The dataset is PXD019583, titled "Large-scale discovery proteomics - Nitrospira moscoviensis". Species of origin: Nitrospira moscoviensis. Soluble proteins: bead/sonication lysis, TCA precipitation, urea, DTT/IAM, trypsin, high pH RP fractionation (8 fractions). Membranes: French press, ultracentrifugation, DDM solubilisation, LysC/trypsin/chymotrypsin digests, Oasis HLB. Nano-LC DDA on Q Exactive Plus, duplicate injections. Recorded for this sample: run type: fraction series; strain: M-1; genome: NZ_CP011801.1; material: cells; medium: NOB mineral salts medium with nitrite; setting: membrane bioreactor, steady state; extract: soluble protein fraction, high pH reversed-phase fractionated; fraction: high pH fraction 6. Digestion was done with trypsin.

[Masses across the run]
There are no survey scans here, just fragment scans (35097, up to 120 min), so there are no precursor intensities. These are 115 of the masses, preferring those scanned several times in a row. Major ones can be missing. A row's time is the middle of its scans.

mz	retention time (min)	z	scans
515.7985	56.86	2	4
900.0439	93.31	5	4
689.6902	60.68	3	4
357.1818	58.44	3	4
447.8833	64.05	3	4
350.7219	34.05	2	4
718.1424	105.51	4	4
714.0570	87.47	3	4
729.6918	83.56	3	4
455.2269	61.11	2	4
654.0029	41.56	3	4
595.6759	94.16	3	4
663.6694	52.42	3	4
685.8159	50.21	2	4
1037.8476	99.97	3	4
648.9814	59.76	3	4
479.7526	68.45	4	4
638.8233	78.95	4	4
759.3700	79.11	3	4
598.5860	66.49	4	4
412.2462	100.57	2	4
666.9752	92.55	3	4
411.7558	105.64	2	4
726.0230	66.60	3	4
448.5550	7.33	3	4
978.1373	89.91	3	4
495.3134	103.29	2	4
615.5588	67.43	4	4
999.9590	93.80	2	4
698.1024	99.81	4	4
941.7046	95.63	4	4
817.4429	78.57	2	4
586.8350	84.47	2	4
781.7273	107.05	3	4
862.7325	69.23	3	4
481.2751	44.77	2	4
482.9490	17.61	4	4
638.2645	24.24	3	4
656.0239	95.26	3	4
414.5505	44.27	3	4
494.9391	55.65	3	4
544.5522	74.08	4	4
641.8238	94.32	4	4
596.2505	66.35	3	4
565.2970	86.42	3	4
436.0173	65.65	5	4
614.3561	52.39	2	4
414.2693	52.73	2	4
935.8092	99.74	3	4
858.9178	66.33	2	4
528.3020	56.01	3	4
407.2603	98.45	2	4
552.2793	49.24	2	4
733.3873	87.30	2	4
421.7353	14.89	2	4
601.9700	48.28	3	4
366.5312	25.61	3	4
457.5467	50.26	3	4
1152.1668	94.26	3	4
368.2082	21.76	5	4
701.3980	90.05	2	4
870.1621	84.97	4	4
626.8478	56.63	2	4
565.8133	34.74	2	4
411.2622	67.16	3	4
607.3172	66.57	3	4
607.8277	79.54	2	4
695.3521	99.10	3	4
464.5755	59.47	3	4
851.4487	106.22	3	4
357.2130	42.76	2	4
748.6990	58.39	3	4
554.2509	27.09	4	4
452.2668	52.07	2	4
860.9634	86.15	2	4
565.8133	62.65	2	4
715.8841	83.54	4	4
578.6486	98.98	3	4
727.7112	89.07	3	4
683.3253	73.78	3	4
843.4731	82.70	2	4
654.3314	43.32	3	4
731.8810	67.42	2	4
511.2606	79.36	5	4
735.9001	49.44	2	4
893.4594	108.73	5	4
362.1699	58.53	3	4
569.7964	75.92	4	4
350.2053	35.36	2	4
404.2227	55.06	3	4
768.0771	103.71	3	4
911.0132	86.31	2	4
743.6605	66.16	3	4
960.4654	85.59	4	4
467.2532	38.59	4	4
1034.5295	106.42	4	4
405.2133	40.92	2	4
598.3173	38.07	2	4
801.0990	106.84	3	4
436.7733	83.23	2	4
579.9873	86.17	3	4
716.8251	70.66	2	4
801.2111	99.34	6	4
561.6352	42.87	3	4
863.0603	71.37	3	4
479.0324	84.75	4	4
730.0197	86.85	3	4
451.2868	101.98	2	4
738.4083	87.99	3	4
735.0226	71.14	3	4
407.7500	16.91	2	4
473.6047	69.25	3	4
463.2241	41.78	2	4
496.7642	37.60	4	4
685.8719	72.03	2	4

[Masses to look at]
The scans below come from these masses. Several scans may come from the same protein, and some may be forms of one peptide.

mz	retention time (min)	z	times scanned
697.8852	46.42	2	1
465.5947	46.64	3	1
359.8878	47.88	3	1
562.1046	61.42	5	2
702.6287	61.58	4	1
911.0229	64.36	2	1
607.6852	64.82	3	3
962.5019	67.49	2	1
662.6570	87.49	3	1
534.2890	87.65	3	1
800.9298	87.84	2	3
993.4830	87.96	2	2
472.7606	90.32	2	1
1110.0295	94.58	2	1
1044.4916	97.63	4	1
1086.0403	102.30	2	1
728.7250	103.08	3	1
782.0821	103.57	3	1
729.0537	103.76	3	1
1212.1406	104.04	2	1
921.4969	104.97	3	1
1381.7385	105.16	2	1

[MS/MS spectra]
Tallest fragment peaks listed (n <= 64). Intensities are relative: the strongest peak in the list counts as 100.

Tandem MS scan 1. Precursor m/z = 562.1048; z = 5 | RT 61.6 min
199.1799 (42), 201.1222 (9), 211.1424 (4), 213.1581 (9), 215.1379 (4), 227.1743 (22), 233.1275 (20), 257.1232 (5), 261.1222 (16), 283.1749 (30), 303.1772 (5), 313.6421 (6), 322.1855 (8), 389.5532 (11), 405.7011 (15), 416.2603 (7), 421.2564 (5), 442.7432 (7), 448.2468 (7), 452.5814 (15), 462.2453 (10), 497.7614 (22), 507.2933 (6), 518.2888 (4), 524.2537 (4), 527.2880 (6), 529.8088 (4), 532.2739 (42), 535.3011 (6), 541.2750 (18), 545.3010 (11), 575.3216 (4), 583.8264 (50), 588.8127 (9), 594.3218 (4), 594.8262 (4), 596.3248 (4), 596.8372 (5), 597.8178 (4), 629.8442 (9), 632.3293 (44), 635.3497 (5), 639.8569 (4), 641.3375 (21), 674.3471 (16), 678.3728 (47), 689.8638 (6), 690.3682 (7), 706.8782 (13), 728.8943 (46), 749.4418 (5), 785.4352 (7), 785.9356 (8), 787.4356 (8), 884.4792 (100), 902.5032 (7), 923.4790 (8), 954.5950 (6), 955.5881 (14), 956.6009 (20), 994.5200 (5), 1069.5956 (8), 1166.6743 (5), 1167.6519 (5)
What each peak is: 303.18: y2, 416.26: y3, 545.30: y4, 674.35: y5, 787.44: y6, 884.48: y7, 442.74: y7(2+), 1069.60: y9, 535.30: y9(2+), 583.83: y10(2+), 389.55: y10(3+), 322.19: b3, 421.26: b4, 405.70: b7(2+), 923.48: b8, 462.25: b8(2+), 994.52: b9, 497.76: b9(2+), 541.28: b10(2+), 597.82: b11(2+), 641.34: b12(2+), 689.86: b13(2+), 527.29: y4-H2O, 575.32: y10-NH3(2+), 532.27: b10-H2O(2+), 588.81: b11-H2O(2+), 632.33: b12-H2O(2+), 201.12: internal SL, 211.14: internal PI, 233.13: internal PY-CO, 261.12: internal PY, 283.17: internal PGK, 690.37: b13(2+) iso1
Sequence: ALHVHHDIASLSPYVPGKPIEELQR - 99%

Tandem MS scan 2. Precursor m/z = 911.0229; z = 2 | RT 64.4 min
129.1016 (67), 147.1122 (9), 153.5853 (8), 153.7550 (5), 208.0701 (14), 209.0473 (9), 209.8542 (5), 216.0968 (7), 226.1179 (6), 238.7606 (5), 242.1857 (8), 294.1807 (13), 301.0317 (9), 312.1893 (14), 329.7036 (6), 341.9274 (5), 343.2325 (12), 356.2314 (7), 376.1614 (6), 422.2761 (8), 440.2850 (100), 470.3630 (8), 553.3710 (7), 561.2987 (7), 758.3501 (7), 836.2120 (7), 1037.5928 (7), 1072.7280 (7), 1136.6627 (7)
What each peak is: 147.11: y1, 343.23: y3, 440.29: y4, 553.37: y5, 1037.59: y9, 1136.66: y10, 242.19: b2, 356.23: b3, 129.10: y1-H2O, 422.28: y4-H2O, 216.10: internal NT, 294.18: internal PPV
Sequence: IKNTDIVQELNLPPVK - 99%

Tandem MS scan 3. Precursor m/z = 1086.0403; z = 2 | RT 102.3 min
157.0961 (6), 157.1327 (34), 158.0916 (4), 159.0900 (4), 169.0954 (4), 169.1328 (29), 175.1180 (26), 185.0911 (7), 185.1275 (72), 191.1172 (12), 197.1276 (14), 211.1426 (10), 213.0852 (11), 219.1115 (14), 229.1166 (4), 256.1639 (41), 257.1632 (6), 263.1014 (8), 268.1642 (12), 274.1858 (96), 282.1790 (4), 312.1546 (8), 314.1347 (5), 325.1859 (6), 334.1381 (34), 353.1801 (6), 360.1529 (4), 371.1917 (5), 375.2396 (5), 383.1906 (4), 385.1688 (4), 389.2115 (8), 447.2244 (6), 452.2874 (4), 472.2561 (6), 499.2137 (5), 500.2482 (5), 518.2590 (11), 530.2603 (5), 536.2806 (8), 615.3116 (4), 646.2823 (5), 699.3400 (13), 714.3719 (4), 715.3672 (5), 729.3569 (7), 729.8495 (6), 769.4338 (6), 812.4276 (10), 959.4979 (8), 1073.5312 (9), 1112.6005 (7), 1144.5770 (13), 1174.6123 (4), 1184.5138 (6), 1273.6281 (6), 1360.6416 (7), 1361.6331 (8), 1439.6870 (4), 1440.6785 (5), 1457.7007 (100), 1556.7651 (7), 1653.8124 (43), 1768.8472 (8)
What each peak is: 175.12: y1, 274.19: y2, 389.21: y3, 536.28: y4, 699.34: y5, 812.43: y6, 959.50: y7, 1073.53: y8, 1144.58: y9, 1273.63: y10, 1360.64: y11, 1457.70: y12, 729.36: y12(2+), 1556.77: y13, 1653.81: y14, 1768.85: y15, 185.13: b2, 256.16: b3, 518.26: b5, 615.31: b6, 714.37: b7, 158.09: y1-NH3, 257.16: y2-NH3, 1439.69: y12-H2O, 1440.68: y12-NH3, 500.25: b5-H2O, 157.13: a2, 157.10: internal PS-CO, 169.13: internal PV-CO, 185.09: internal PS, 191.12: internal AF-CO, 197.13: internal PV, 213.09: internal DP, 219.11: internal AF, 263.10: internal FD, 312.15: internal DPV, 314.13: internal PSE, 334.14: internal AFD, 360.15: internal FDP, 385.17: internal PSEA, 447.22: internal LAFD, 499.21: internal PSEAN, 646.28: internal PSEANF
Sequence: ALAFDPVPSEANFLYFDVR - 99%

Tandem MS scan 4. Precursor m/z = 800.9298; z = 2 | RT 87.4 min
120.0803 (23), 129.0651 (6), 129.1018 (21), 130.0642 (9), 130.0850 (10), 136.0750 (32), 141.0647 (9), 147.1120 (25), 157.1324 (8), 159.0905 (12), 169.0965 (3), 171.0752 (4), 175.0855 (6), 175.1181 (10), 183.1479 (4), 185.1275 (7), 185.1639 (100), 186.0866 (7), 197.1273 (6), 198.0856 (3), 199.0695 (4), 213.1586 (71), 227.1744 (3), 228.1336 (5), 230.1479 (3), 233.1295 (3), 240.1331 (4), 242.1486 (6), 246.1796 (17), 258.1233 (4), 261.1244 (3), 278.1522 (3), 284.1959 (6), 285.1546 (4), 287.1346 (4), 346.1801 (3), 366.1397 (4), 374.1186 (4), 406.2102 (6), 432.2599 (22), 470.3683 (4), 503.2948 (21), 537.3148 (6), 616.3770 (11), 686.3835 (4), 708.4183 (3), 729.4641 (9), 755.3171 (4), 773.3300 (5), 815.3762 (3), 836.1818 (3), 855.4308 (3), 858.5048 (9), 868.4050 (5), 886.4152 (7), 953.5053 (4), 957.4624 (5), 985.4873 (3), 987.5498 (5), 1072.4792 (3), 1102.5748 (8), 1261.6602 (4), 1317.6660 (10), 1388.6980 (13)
What each peak is: 147.11: y1, 246.18: y2, 432.26: y3, 503.29: y4, 616.38: y5, 729.46: y6, 858.50: y7, 987.55: y8, 1102.57: y9, 1317.67: y12, 1388.70: y13, 213.16: b2, 284.20: b3, 985.49: b10, 129.10: y1-H2O, 130.09: y1-NH3, 185.16: a2, 129.07: internal AG, 157.13: internal LA-CO, 185.13: internal LA, 186.09: internal AGG, 227.17: internal LL, 242.15: internal LAG, 258.12: internal AW, 287.13: internal AGGT, 374.12: internal DEE, 159.09: imm. W
Sequence: VLAGGTDEELLAWVK - 99%

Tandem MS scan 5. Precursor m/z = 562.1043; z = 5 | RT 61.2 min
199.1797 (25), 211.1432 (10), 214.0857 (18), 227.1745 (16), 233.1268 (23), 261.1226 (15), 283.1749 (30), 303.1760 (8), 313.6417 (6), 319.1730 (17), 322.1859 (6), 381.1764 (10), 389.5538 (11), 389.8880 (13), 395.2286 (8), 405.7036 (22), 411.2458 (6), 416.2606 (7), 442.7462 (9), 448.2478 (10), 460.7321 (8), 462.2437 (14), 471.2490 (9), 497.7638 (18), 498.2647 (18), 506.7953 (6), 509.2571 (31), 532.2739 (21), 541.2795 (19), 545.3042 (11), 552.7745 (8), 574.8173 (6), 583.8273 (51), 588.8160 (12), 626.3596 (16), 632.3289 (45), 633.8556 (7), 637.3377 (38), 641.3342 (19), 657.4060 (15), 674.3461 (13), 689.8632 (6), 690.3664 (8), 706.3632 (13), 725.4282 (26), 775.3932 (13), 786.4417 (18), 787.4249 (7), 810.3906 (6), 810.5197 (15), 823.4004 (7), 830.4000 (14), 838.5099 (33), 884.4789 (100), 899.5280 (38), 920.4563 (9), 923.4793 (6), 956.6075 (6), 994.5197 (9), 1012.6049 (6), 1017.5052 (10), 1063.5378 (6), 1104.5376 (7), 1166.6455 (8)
Same precursor as scan 1 and at about the same time. The peaks in common include that scan's y3, y4, y5, y6, y7, y7(2+), y10(2+) and y10(3+).
What each peak is: 303.18: y2, 416.26: y3, 545.30: y4, 674.35: y5, 787.42: y6, 884.48: y7, 442.75: y7(2+), 506.80: y8(2+), 1166.65: y10, 583.83: y10(2+), 389.55: y10(3+), 322.19: b3, 810.39: b7, 405.70: b7(2+), 923.48: b8, 462.24: b8(2+), 994.52: b9, 497.76: b9(2+), 541.28: b10(2+), 641.33: b12(2+), 689.86: b13(2+), 574.82: y10-H2O(2+), 1063.54: b10-H2O, 532.27: b10-H2O(2+), 588.82: b11-H2O(2+), 632.33: b12-H2O(2+), 211.14: internal PI, 233.13: internal PY-CO, 261.12: internal PY, 283.17: internal PGK, 389.89: y10(3+) iso1, 498.26: b9(2+) iso1, 690.37: b13(2+) iso1
Sequence: ALHVHHDIASLSPYVPGKPIEELQR - 99%
Likely co-fragmented peptide: LNRIEVLPPISPPADPEHVR/4 at m/z 563.06, with 411.25: y3, 626.36: b5, 637.34: y5, 725.43: b6, 823.40: y7, 838.51: b7, 920.46: y8, 1017.51: y9, 1104.54: y10

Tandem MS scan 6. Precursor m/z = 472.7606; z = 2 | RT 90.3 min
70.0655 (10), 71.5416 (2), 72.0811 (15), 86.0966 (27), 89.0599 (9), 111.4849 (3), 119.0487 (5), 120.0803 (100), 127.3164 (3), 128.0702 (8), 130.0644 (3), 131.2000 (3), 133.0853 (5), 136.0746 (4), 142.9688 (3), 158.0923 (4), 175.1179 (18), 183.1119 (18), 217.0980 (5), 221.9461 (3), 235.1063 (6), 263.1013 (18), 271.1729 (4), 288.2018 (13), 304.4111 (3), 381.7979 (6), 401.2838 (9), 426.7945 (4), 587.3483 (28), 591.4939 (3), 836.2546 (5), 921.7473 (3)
What each peak is: 175.12: y1, 288.20: y2, 401.28: y3, 587.35: y5, 158.09: y1-NH3, 271.17: y2-NH3, 183.11: a2, 235.11: internal FD-CO, 263.10: internal FD, 72.08: imm. V, 86.10: imm. L/I, 120.08: imm. F
Sequence: (pyro)-QVFDALLR - 95%

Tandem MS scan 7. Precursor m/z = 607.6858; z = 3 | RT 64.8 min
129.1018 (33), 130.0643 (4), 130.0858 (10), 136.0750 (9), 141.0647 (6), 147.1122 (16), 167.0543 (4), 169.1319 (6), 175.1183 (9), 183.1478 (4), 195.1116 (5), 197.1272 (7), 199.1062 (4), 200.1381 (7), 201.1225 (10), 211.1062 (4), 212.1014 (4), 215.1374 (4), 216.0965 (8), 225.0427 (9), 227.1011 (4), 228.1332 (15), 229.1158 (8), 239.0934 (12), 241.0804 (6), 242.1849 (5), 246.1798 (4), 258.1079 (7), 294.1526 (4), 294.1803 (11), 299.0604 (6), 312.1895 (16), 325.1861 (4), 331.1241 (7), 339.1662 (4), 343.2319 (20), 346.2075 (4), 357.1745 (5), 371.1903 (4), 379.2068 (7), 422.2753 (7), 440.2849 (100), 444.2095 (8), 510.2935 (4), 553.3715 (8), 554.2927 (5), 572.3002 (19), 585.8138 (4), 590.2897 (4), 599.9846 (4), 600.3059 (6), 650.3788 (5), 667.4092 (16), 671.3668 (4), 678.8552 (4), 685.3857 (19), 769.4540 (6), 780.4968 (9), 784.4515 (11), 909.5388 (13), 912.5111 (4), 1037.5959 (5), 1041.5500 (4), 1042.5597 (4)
Same neutral mass as scan 2, at another charge and at about the same time. Shared peaks include scan 2's b2, y1, y3, y4, y5 and y9.
What each peak is: 147.11: y1, 246.18: y2, 343.23: y3, 440.28: y4, 553.37: y5, 667.41: y6, 780.50: y7, 909.54: y8, 1037.60: y9, 242.18: b2, 572.30: b5, 685.39: b6, 784.45: b7, 912.51: b8, 1041.55: b9, 129.10: y1-H2O, 130.09: y1-NH3, 422.28: y4-H2O, 650.38: y6-NH3, 510.29: y9-H2O(2+), 554.29: b5-H2O, 169.13: internal PV-CO, 195.11: internal PP, 197.13: internal PV, 200.14: internal VQ-CO, 201.12: internal DI-CO, 216.10: internal NT, 228.13: internal VQ, 229.12: internal DI, 258.11: internal QE, 294.18: internal PPV, 325.19: internal NLP, 331.12: internal NTD, 339.17: internal VQE-H2O, 357.17: internal VQE, 371.19: internal QEL, 444.21: internal NTDI, 1042.56: b9 iso1
Sequence: IKNTDIVQELNLPPVK - 99%

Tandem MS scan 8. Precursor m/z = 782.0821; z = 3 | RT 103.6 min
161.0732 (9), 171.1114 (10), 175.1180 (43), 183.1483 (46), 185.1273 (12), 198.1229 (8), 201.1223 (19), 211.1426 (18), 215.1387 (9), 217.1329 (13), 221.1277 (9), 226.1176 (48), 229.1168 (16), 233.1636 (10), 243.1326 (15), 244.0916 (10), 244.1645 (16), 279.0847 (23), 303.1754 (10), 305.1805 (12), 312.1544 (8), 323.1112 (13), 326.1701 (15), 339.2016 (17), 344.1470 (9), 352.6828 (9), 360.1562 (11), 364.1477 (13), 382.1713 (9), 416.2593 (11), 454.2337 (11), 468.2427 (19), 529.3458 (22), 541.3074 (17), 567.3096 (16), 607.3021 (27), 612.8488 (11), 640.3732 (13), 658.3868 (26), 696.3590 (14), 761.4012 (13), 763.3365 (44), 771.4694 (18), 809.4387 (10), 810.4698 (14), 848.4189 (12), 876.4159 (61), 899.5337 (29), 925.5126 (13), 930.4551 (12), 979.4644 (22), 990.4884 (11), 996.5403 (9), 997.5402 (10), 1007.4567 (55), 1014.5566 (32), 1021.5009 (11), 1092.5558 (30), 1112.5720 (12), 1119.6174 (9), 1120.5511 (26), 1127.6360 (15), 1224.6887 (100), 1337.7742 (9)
What each peak is: 175.12: y1, 303.18: y2, 416.26: y3, 529.35: y4, 658.39: y5, 771.47: y6, 899.53: y7, 1014.56: y8, 1127.64: y9, 1224.69: y10, 612.85: y10(2+), 1337.77: y11, 763.34: b7, 382.17: b7(2+), 876.42: b8, 1007.46: b9, 1120.55: b10, 640.37: y5-H2O, 996.54: y8-H2O, 848.42: a8, 979.46: a9, 183.15: internal LP-CO, 185.13: internal AL, 201.12: internal LD-CO, 211.14: internal LP, 215.14: internal LE-CO, 229.12: internal LD, 243.13: internal LE, 244.09: internal DQ, 326.17: internal PLD, 567.31: internal PLDQL, 997.54: y8-H2O iso1
Sequence: DRSGFEALMLPLDQLELLQR - 99%

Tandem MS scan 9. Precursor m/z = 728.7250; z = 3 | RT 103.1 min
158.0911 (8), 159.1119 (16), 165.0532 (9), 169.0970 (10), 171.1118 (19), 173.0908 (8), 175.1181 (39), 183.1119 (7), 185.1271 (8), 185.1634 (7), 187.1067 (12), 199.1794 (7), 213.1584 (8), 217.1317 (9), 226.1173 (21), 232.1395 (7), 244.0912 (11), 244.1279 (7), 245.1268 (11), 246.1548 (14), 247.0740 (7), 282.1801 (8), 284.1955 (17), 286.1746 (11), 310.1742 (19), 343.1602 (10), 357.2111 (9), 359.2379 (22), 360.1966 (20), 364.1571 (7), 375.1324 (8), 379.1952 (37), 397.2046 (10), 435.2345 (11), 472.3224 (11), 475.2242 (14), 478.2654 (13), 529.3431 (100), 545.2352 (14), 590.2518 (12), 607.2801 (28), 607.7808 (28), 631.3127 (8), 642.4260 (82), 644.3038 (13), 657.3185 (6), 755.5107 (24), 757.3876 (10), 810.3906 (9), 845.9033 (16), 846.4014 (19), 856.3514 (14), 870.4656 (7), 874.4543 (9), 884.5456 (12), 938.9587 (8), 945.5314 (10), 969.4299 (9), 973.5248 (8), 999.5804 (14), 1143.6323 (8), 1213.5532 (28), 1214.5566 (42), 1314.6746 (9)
What each peak is: 175.12: y1, 246.15: y2, 359.24: y3, 472.32: y4, 529.34: y5, 642.43: y6, 755.51: y7, 884.55: y8, 999.58: y9, 1143.63: y11, 171.11: b2, 545.24: b5, 644.30: b6, 757.39: b7, 870.47: b8, 158.09: y1-NH3, 284.20: internal ILG, 343.16: internal DQV, 375.13: internal MDQ
Sequence: VAMDQVILGNGSDEILGLLAR - 99%

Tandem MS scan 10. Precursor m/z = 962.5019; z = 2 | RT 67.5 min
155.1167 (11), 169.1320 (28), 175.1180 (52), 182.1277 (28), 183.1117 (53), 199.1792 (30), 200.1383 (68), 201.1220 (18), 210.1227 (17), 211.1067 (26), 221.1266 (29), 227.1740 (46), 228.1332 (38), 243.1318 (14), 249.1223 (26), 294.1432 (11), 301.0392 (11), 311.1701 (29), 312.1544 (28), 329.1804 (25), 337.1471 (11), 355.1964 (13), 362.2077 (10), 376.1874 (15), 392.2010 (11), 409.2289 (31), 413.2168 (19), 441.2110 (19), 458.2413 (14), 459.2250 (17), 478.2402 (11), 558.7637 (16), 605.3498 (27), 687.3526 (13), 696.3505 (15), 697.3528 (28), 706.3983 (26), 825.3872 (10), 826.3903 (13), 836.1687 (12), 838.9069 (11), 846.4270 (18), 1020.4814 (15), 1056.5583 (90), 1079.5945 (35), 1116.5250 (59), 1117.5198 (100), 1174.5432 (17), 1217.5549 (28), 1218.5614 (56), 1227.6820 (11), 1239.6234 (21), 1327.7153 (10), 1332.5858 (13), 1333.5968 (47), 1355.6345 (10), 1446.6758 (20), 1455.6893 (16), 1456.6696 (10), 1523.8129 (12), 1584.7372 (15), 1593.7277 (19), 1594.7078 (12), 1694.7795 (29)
What each peak is: 175.12: y1, 409.23: y3, 605.35: y5, 706.40: y6, 1079.59: y9, 1239.62: y10, 1455.69: y12, 1584.74: y13, 227.17: b2, 392.20: y3-NH3, 199.18: a2
Sequence: LLIETDC(cam)PYLTPVPHR - 99%
Likely co-fragmented peptide: QVTFLDTPGHEAFTAMR/2 at m/z 960.96, with 228.13: b2, 329.18: b3, 478.24: y4, 696.35: y6, 825.39: y7, 1116.53: y10, 1332.59: y12

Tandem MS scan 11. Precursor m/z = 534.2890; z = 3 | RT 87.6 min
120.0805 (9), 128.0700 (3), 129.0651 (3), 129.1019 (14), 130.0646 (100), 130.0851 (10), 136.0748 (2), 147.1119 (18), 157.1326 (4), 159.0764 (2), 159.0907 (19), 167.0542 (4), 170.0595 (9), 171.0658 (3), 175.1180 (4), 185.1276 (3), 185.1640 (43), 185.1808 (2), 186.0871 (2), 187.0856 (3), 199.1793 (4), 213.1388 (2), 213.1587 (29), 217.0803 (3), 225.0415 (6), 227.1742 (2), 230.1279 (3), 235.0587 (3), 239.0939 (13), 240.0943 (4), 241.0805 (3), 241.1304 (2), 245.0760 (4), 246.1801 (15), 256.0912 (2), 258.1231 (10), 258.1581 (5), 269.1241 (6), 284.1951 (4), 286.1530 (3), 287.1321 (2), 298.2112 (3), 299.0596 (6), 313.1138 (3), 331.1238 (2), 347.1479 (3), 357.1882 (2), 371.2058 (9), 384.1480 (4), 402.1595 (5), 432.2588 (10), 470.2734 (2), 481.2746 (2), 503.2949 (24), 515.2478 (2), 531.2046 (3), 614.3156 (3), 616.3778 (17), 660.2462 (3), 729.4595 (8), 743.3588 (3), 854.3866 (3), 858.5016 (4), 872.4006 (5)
The same neutral mass as scan 4, in a different charge state and at about the same time. Recurring here: that scan's b3, y1, y2, y3, y4, y5, y6 and y7.
What each peak is: 147.11: y1, 246.18: y2, 432.26: y3, 503.29: y4, 616.38: y5, 729.46: y6, 858.50: y7, 213.16: b2, 284.20: b3, 614.32: b7, 743.36: b8, 872.40: b9, 129.10: y1-H2O, 130.09: y1-NH3, 481.27: b6-H2O, 854.39: b9-H2O, 185.16: a2, 129.07: internal AG, 157.13: internal LA-CO, 159.08: internal GT, 185.13: internal LA, 186.09: internal AGG, 199.18: internal LL-CO, 217.08: internal TD, 227.17: internal LL, 230.13: internal AW-CO, 245.08: internal DE, 258.12: internal AW, 258.16: internal WV-CO, 286.15: internal WV, 287.13: internal AGGT, 298.21: internal LLA, 331.12: internal GGTD, 357.19: internal AWV, 371.21: internal LAW, 470.27: internal LAWV, 159.09: imm. W
Sequence: VLAGGTDEELLAWVK - 99%

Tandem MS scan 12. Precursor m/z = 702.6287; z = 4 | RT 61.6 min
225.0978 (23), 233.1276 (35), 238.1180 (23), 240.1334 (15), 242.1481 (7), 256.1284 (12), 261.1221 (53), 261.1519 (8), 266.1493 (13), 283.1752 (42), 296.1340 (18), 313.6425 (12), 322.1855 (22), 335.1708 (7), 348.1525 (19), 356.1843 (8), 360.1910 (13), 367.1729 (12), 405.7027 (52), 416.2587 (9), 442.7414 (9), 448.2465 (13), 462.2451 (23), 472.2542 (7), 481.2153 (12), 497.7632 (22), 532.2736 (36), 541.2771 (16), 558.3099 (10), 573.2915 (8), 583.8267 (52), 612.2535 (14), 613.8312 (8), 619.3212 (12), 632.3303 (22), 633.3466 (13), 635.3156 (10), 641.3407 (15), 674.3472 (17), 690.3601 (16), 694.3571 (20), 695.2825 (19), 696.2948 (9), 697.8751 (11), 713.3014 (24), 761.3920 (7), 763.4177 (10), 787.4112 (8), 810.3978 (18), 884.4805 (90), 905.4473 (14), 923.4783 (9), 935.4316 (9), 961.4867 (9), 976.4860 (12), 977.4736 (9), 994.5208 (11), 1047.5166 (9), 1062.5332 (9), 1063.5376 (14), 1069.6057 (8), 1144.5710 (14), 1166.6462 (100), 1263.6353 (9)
What each peak is: 416.26: y3, 674.35: y5, 884.48: y7, 442.74: y7(2+), 1069.61: y9, 1166.65: y10, 583.83: y10(2+), 763.42: y13(2+), 322.19: b3, 558.31: b5, 810.40: b7, 405.70: b7(2+), 923.48: b8, 462.25: b8(2+), 994.52: b9, 497.76: b9(2+), 541.28: b10(2+), 641.34: b12(2+), 1063.54: b10-H2O, 532.27: b10-H2O(2+), 632.33: b12-H2O(2+), 697.88: prec-H2O(4+), 233.13: internal PY-CO, 242.15: internal LQ, 261.12: internal PY, 283.18: internal PGK, 348.15: internal SPY, 360.19: internal PYV
Sequence: ALHVHHDIASLSPYVPGKPIEELQR as its M+1 isotope - 99%

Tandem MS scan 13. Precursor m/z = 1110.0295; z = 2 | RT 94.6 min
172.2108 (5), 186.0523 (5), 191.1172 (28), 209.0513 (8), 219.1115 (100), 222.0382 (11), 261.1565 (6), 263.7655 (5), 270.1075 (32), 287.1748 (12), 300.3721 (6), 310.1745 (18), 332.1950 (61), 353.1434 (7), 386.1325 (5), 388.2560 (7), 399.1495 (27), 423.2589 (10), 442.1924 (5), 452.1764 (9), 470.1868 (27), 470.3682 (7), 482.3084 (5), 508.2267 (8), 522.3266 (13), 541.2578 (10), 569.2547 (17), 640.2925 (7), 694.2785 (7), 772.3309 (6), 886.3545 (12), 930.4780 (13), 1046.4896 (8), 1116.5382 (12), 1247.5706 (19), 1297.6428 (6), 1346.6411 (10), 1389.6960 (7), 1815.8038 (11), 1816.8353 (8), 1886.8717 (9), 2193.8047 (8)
What each peak is: 310.17: y2, 423.26: y3, 522.33: y4, 930.48: y7, 1116.54: y9, 1247.57: y10, 1346.64: y11, 1815.80: y16, 1886.87: y17, 219.11: b2, 332.20: b3, 191.12: a2, 261.16: internal FL, 270.11: internal PGD, 399.15: internal PGDE, 470.19: internal PGDEA, 569.25: internal PGDEAV
Sequence: AFLAPGDEAVMADC(cam)TFVIYK as its M+1 isotope - 99%

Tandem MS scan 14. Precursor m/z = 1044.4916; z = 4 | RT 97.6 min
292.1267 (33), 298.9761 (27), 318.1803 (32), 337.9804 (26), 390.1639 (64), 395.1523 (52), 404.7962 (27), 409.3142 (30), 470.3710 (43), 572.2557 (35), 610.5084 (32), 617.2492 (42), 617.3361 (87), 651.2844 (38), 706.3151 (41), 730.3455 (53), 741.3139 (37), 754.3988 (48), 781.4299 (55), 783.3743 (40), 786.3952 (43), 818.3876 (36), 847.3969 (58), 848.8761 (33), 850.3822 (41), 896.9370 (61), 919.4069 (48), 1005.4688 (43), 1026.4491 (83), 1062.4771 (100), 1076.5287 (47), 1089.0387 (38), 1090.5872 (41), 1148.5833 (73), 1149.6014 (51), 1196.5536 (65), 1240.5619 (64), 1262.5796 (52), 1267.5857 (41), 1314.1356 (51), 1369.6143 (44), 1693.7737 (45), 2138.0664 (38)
What each peak is: 781.43: y8, 847.40: y16(2+), 896.94: y17(2+), 617.25: b5, 730.35: b6, 1262.58: b12, 1693.77: b16
Sequence: IEDC(cam)VIGGSETTGVQFADSQATLVGNFIHDNDHGVNVAGK as its M+3 isotope - 45%; alternatively IEDC(cam)VIGGSETTGVQFADSQ(deam)ATLVGNFIHDNDHGVNVAGK as its M+2 isotope - 10%

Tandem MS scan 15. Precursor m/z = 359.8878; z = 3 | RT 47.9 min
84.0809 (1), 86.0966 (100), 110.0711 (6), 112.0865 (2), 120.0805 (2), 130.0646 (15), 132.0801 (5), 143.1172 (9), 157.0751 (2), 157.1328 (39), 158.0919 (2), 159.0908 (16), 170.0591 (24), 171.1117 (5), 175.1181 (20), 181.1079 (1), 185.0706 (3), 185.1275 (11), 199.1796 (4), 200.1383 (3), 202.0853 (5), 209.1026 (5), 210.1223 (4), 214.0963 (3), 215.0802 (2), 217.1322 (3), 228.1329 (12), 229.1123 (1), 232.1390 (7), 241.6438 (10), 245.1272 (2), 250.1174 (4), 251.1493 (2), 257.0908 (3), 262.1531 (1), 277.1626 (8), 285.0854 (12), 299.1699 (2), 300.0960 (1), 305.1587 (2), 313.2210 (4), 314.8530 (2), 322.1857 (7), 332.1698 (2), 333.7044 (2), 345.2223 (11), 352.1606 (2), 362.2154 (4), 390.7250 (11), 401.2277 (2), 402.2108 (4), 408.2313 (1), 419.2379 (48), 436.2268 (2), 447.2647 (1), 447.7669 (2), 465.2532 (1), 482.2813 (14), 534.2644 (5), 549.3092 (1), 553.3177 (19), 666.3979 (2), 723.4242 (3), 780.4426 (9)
What each peak is: 175.12: y1, 232.14: y2, 345.22: y3, 482.28: y4, 241.64: y4(2+), 553.32: y5, 277.16: y5(2+), 666.40: y6, 333.70: y6(2+), 723.42: y7, 362.22: y7(2+), 780.44: y8, 390.73: y8(2+), 447.26: y9(2+), 185.13: b2, 158.09: y1-NH3, 465.25: y4-NH3, 157.13: a2, 143.12: internal LG-CO, 171.11: internal LG, 181.11: internal AH-CO, 209.10: internal AH, 228.13: internal LGG, 251.15: internal HL, 299.17: internal GGIA, 322.19: internal IAH, 86.10: imm. L/I, 110.07: imm. H, 112.09: imm. R-NH3
Sequence: ALLGGIAHLGR - 99%

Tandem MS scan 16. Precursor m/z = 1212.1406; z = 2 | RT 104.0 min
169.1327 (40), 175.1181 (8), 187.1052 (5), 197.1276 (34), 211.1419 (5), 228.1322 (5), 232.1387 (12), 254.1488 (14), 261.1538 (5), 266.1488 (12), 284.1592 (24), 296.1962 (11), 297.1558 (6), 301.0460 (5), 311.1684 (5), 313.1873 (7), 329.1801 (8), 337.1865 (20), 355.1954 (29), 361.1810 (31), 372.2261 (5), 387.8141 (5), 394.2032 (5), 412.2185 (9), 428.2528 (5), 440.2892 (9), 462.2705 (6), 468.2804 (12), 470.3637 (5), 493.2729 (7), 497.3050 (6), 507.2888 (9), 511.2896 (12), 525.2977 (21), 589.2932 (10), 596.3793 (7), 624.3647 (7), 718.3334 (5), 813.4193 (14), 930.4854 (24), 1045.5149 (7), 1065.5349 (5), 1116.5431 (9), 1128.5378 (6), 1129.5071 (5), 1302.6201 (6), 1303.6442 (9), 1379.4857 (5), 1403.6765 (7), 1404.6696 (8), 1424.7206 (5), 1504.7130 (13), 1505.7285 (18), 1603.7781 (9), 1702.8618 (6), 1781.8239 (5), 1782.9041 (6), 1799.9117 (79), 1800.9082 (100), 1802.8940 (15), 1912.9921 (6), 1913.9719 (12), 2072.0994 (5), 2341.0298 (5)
What each peak is: 175.12: y1, 232.14: y2, 361.18: y3, 589.29: y5, 718.33: y6, 930.49: y8, 1045.51: y9, 1116.54: y10, 1302.62: y11, 1403.68: y12, 1504.71: y13, 1603.78: y14, 1702.86: y15, 1799.91: y16, 1912.99: y17, 254.15: b3, 511.29: b6, 624.36: b7, 813.42: y7-H2O, 1782.90: y16-NH3, 493.27: b6-H2O, 266.15: internal PVS-H2O, 284.16: internal PVS, 296.20: internal VPV, 355.20: internal PVSA, 468.28: internal PVSAL, 1404.67: y12 iso1, 1505.73: y13 iso1, 1800.91: y16 iso1
Sequence: GVPVSALPVVTTWADVIELDEGR - 99%

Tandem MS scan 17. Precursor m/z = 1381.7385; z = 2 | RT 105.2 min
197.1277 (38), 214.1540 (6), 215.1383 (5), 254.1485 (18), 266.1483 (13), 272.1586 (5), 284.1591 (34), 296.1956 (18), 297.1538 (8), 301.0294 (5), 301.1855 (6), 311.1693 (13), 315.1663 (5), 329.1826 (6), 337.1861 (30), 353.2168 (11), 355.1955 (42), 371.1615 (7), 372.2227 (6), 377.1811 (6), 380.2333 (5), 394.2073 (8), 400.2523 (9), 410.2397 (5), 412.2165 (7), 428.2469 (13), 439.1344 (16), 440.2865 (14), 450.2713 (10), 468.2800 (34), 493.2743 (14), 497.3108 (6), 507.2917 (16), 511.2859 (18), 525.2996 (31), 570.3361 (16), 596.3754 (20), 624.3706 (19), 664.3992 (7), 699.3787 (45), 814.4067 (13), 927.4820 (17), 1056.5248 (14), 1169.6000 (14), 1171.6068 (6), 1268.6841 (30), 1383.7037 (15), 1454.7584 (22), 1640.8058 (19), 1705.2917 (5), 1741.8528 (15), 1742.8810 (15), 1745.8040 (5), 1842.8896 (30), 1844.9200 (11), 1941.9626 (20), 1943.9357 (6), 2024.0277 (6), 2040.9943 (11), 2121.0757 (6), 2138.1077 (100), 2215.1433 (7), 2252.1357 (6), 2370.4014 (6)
What each peak is: 570.34: y5, 699.38: y6, 814.41: y7, 927.48: y8, 1056.52: y9, 1169.60: y10, 1268.68: y11, 1383.70: y12, 1454.76: y13, 1640.81: y14, 1741.85: y15, 1842.89: y16, 1941.96: y17, 2138.11: y19, 254.15: b3, 353.22: b4, 511.29: b6, 624.37: b7, 2024.03: y18-NH3, 2121.08: y19-NH3, 493.27: b6-H2O, 596.38: a7, 197.13: internal VP, 266.15: internal PVS-H2O, 272.16: internal SAL, 284.16: internal PVS, 296.20: internal VPV, 355.20: internal PVSA, 468.28: internal PVSAL
Sequence: GVPVSALPVVTTWADVIELDEGRLQP as its M+1 isotope - 99%

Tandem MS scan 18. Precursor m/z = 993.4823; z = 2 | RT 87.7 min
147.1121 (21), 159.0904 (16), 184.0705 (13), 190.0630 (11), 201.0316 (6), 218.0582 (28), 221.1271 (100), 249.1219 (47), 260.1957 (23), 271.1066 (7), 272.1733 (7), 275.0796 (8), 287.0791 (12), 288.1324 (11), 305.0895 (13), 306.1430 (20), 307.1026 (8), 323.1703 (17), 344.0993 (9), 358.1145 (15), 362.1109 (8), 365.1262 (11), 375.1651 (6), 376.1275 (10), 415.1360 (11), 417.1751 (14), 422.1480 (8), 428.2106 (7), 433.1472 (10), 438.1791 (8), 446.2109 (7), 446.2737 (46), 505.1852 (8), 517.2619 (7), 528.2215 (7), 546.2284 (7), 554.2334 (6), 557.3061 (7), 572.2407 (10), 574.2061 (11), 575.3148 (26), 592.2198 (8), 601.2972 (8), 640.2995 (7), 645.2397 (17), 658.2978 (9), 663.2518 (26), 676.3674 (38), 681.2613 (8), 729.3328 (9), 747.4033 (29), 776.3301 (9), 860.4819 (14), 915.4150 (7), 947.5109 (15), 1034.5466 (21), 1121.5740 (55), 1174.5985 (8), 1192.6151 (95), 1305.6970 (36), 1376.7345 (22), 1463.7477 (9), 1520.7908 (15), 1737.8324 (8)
What each peak is: 147.11: y1, 260.20: y2, 446.27: y3, 575.31: y4, 676.37: y5, 747.40: y6, 860.48: y7, 947.51: y8, 1034.55: y9, 1121.57: y10, 1192.62: y11, 1305.70: y12, 1376.73: y13, 1520.79: y15, 1737.83: y17, 249.12: b2, 306.14: b3, 681.26: b7, 557.31: y4-H2O, 1174.60: y11-H2O, 288.13: b3-H2O, 505.19: b5-H2O, 592.22: b6-H2O, 663.25: b7-H2O, 776.33: b8-H2O, 221.13: a2, 190.06: internal GC(cam)-CO, 218.06: internal GC(cam), 275.08: internal GC(cam)G, 287.08: internal C(cam)GS-H2O, 305.09: internal C(cam)GS, 362.11: internal GC(cam)GS, 365.13: internal FGC(cam), 376.13: internal C(cam)GSA, 417.18: internal TEW, 422.15: internal FGC(cam)G, 159.09: imm. W
Sequence: TFGC(cam)GSAIASSSLATEWLK - 99%

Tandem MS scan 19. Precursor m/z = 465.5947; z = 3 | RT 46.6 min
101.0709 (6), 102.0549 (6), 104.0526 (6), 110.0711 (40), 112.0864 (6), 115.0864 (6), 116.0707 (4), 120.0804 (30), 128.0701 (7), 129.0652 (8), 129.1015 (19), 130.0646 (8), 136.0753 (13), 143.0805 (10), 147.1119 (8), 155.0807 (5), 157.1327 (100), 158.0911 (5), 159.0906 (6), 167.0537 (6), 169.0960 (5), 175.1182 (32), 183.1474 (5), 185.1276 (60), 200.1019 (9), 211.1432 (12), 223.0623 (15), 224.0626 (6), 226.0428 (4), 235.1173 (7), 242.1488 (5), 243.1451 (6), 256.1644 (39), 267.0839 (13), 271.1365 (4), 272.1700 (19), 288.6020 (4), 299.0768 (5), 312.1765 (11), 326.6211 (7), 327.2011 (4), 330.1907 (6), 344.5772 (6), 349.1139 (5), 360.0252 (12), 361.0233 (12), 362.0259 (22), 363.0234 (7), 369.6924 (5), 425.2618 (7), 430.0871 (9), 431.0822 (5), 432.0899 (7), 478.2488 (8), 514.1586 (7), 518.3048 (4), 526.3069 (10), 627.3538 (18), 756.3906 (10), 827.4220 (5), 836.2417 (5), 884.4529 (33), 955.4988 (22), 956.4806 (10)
What each peak is: 175.12: y1, 312.18: y2, 425.26: y3, 526.31: y4, 627.35: y5, 756.39: y6, 884.45: y8, 955.50: y9, 478.25: y9(2+), 185.13: b2, 256.16: b3, 327.20: b4, 158.09: y1-NH3, 369.69: y6-H2O(2+), 157.13: a2, 101.07: internal AG-CO, 115.09: internal AA-CO, 129.07: internal AG, 143.08: internal AA, 200.10: internal AGA, 242.15: internal LAG, 102.05: imm. E, 110.07: imm. H, 112.09: imm. R-NH3
Sequence: ALAALAGAETTLHR - 99%

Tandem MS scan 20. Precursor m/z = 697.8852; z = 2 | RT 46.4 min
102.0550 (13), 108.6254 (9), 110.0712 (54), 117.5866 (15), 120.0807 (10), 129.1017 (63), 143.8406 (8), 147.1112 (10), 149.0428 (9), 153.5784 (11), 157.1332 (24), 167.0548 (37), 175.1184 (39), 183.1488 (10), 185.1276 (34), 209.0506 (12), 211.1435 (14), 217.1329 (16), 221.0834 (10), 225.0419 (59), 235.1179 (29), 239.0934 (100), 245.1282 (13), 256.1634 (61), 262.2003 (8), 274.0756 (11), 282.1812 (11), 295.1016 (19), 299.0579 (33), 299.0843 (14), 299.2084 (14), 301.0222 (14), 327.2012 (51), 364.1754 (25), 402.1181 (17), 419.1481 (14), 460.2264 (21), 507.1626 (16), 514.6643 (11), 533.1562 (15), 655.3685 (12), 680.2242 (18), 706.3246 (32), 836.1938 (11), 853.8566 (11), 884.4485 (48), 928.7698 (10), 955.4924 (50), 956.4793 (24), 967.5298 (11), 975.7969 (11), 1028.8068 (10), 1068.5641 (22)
Same neutral mass as scan 19, at another charge and at about the same time. Recurring here: scan 19's b2, b3, b4, y1, y8 and y9.
What each peak is: 175.12: y1, 884.45: y8, 955.49: y9, 1068.56: y10, 185.13: b2, 256.16: b3, 327.20: b4, 157.13: a2, 299.21: a4, 102.06: imm. E, 110.07: imm. H
Sequence: ALAALAGAETTLHR - 90%

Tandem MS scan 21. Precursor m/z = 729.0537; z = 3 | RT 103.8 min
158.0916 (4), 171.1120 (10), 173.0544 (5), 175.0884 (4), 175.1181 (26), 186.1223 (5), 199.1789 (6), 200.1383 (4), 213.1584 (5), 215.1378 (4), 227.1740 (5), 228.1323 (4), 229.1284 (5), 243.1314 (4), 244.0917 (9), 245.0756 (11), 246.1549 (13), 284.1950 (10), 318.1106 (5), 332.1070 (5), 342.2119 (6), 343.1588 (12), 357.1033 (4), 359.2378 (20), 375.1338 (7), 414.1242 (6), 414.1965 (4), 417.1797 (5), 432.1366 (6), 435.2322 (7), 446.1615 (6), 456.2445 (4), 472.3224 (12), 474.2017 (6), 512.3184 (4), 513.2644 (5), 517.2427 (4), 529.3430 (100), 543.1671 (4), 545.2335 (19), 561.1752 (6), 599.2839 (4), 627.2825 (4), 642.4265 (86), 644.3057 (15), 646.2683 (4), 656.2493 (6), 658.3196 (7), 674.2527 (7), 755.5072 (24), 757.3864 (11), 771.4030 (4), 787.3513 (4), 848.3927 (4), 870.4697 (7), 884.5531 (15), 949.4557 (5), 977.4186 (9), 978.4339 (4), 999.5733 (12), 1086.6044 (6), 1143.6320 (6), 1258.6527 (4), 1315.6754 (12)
Compared with scan 9, this peptide measures about 0.99 Da heavier. Recurring here: that scan's y3, y4, y5, y6, y7, y8, y9 and y11.
What each peak is: 175.12: y1, 246.15: y2, 359.24: y3, 472.32: y4, 529.34: y5, 642.43: y6, 755.51: y7, 884.55: y8, 999.57: y9, 1086.60: y10, 1143.63: y11, 1258.65: y12, 1315.68: y13, 171.11: b2, 417.18: b4, 545.23: b5, 644.31: b6, 757.39: b7, 870.47: b8, 158.09: y1-NH3, 229.13: y2-NH3, 342.21: y3-NH3, 512.32: y5-NH3, 627.28: b6-NH3, 517.24: a5, 173.05: internal GN(deam), 199.18: internal IL-CO, 200.14: internal QV-CO, 213.16: internal VI, 215.14: internal EI-CO, 227.17: internal IL, 228.13: internal QV, 243.13: internal EI, 244.09: internal DQ, 245.08: internal DE, 284.20: internal ILG, 318.11: internal AMD, 332.11: internal SDE, 343.16: internal DQV, 375.13: internal MDQ, 456.24: internal DQVI, 474.20: internal MDQV
Sequence: VAMDQVILGN(deam)GSDEILGLLAR - 98%

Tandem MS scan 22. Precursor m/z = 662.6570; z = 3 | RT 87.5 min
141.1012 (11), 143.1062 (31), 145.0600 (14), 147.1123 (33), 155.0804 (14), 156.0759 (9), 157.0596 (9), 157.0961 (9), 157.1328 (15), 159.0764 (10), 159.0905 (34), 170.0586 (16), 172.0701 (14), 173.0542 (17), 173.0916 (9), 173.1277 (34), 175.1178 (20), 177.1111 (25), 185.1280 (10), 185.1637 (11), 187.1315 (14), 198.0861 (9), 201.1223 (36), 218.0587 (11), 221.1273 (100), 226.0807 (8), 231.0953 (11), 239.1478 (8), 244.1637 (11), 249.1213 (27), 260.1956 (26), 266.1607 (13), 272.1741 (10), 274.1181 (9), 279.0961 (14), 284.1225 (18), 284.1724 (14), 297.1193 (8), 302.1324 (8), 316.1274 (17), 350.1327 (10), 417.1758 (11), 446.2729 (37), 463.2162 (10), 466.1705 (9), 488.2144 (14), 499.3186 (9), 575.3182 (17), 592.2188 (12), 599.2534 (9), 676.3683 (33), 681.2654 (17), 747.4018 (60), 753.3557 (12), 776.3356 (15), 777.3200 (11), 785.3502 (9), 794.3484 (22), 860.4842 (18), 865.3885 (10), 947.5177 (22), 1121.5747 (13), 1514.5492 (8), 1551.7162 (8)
The same neutral mass as scan 18, at another charge and at about the same time. The peaks in common include that scan's y2, y3, y4, y5, y6, y7, y8 and y10.
What each peak is: 147.11: y1, 260.20: y2, 446.27: y3, 575.32: y4, 676.37: y5, 747.40: y6, 860.48: y7, 947.52: y8, 1121.57: y10, 249.12: b2, 466.17: b4, 681.27: b7, 794.35: b8, 865.39: b9, 592.22: b6-H2O, 776.34: b8-H2O, 221.13: a2, 145.06: internal GS, 155.08: internal AT-H2O, 157.13: internal AI-CO, 159.08: internal SA, 173.09: internal AT, 173.13: internal SL-CO, 185.13: internal AI, 201.12: internal SL, 218.06: internal GC(cam), 231.10: internal TE, 284.12: internal ATE-H2O, 302.13: internal ATE, 316.13: internal EW, 417.18: internal TEW, 488.21: internal ATEW, 159.09: imm. W
Sequence: TFGC(cam)GSAIASSSLATEWLK - 99%

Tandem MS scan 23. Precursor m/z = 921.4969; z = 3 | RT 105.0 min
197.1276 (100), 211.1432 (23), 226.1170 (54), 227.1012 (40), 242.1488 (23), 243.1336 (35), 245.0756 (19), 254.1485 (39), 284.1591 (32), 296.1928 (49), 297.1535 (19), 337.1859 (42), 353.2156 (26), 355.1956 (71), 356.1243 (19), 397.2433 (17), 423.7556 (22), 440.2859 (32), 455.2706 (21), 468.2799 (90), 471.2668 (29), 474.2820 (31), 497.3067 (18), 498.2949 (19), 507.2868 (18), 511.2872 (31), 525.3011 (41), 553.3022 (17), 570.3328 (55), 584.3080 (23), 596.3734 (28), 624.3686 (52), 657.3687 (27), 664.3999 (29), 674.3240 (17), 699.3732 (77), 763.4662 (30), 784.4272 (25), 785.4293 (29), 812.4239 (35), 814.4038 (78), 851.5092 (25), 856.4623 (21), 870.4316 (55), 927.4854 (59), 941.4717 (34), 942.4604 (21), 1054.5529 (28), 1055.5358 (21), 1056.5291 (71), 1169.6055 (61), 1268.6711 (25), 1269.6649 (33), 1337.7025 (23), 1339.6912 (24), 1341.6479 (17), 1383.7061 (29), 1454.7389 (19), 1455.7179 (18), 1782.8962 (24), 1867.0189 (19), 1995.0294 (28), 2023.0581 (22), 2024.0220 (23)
What each peak is: 570.33: y5, 699.37: y6, 814.40: y7, 927.49: y8, 1056.53: y9, 1169.61: y10, 1268.67: y11, 1383.71: y12, 1454.74: y13, 254.15: b3, 353.22: b4, 511.29: b6, 624.37: b7, 226.12: y2-H2O, 227.10: y2-NH3, 553.30: y5-NH3, 2023.06: y18-H2O, 2024.02: y18-NH3, 596.37: a7, 284.16: internal PVS, 296.19: internal VPV, 355.20: internal PVSA, 397.24: internal PVVT, 455.27: internal GRLQ, 468.28: internal PVSAL, 1269.66: y11 iso1
Sequence: GVPVSALPVVTTWADVIELDEGRLQP as its M+1 isotope - 99%

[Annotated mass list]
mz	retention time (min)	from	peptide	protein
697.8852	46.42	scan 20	ALAALAGAETTLHR	hisC
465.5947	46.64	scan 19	ALAALAGAETTLHR	hisC
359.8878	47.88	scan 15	ALLGGIAHLGR	DUF5069 domain-containing protein (A0A0K2GGM7)
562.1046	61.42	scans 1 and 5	ALHVHHDIASLSPYVPGKPIEELQR	hisC
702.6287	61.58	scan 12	ALHVHHDIASLSPYVPGKPIEELQR as its M+1 isotope	hisC
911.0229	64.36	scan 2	IKNTDIVQELNLPPVK	iscU
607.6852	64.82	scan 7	IKNTDIVQELNLPPVK	iscU
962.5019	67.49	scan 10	LLIETDC(cam)PYLTPVPHR	yabD
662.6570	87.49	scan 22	TFGC(cam)GSAIASSSLATEWLK	iscU
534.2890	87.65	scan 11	VLAGGTDEELLAWVK	DUF5069 domain-containing protein (A0A0K2GGM7)
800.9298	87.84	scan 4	VLAGGTDEELLAWVK	DUF5069 domain-containing protein (A0A0K2GGM7)
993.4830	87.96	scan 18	TFGC(cam)GSAIASSSLATEWLK	iscU
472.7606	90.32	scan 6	(pyro)-QVFDALLR	hisC
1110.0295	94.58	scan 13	AFLAPGDEAVMADC(cam)TFVIYK as its M+1 isotope	hisC
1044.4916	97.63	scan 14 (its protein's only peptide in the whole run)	IEDC(cam)VIGGSETTGVQFADSQATLVGNFIHDNDHGVNVAGK as its M+3 isotope (only a guess)	Right handed beta helix domain-containing protein (A0A0K2G8Y9), if the peptide is right (rests on one peptide)
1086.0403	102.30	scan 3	ALAFDPVPSEANFLYFDVR	hisC
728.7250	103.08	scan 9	VAMDQVILGNGSDEILGLLAR	hisC
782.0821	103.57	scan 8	DRSGFEALMLPLDQLELLQR	Nuclear transport factor 2 family protein (A0A0K2GIX1)
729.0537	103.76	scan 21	VAMDQVILGN(deam)GSDEILGLLAR	hisC
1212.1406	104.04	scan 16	GVPVSALPVVTTWADVIELDEGR	DUF5069 domain-containing protein (A0A0K2GGM7)
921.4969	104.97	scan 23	GVPVSALPVVTTWADVIELDEGRLQP as its M+1 isotope	DUF5069 domain-containing protein (A0A0K2GGM7)
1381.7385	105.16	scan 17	GVPVSALPVVTTWADVIELDEGRLQP as its M+1 isotope	DUF5069 domain-containing protein (A0A0K2GGM7)

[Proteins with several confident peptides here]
- Scans 1, 3, 5, 6, 9, 12, 13, 19, 20 and 21: 6 peptides of Histidinol-phosphate aminotransferase (hisC, A0A0K2G736). These scans cover residues 2-26, 49-62, 81-121, 293-311 and 316-323 of its 358 residues.
- Scans 2, 7, 18 and 22: 2 peptides of Iron-sulfur cluster assembly scaffold protein IscU (iscU, A0A0K2GID4). These scans cover residues 59-77 and 87-102 of its 136 residues.
- Scans 4, 11, 15, 16, 17 and 23: 4 peptides of DUF5069 domain-containing protein (NITMOv2_3723, A0A0K2GGM7). These scans cover residues 11-21, 63-77 and 121-146 of its 146 residues.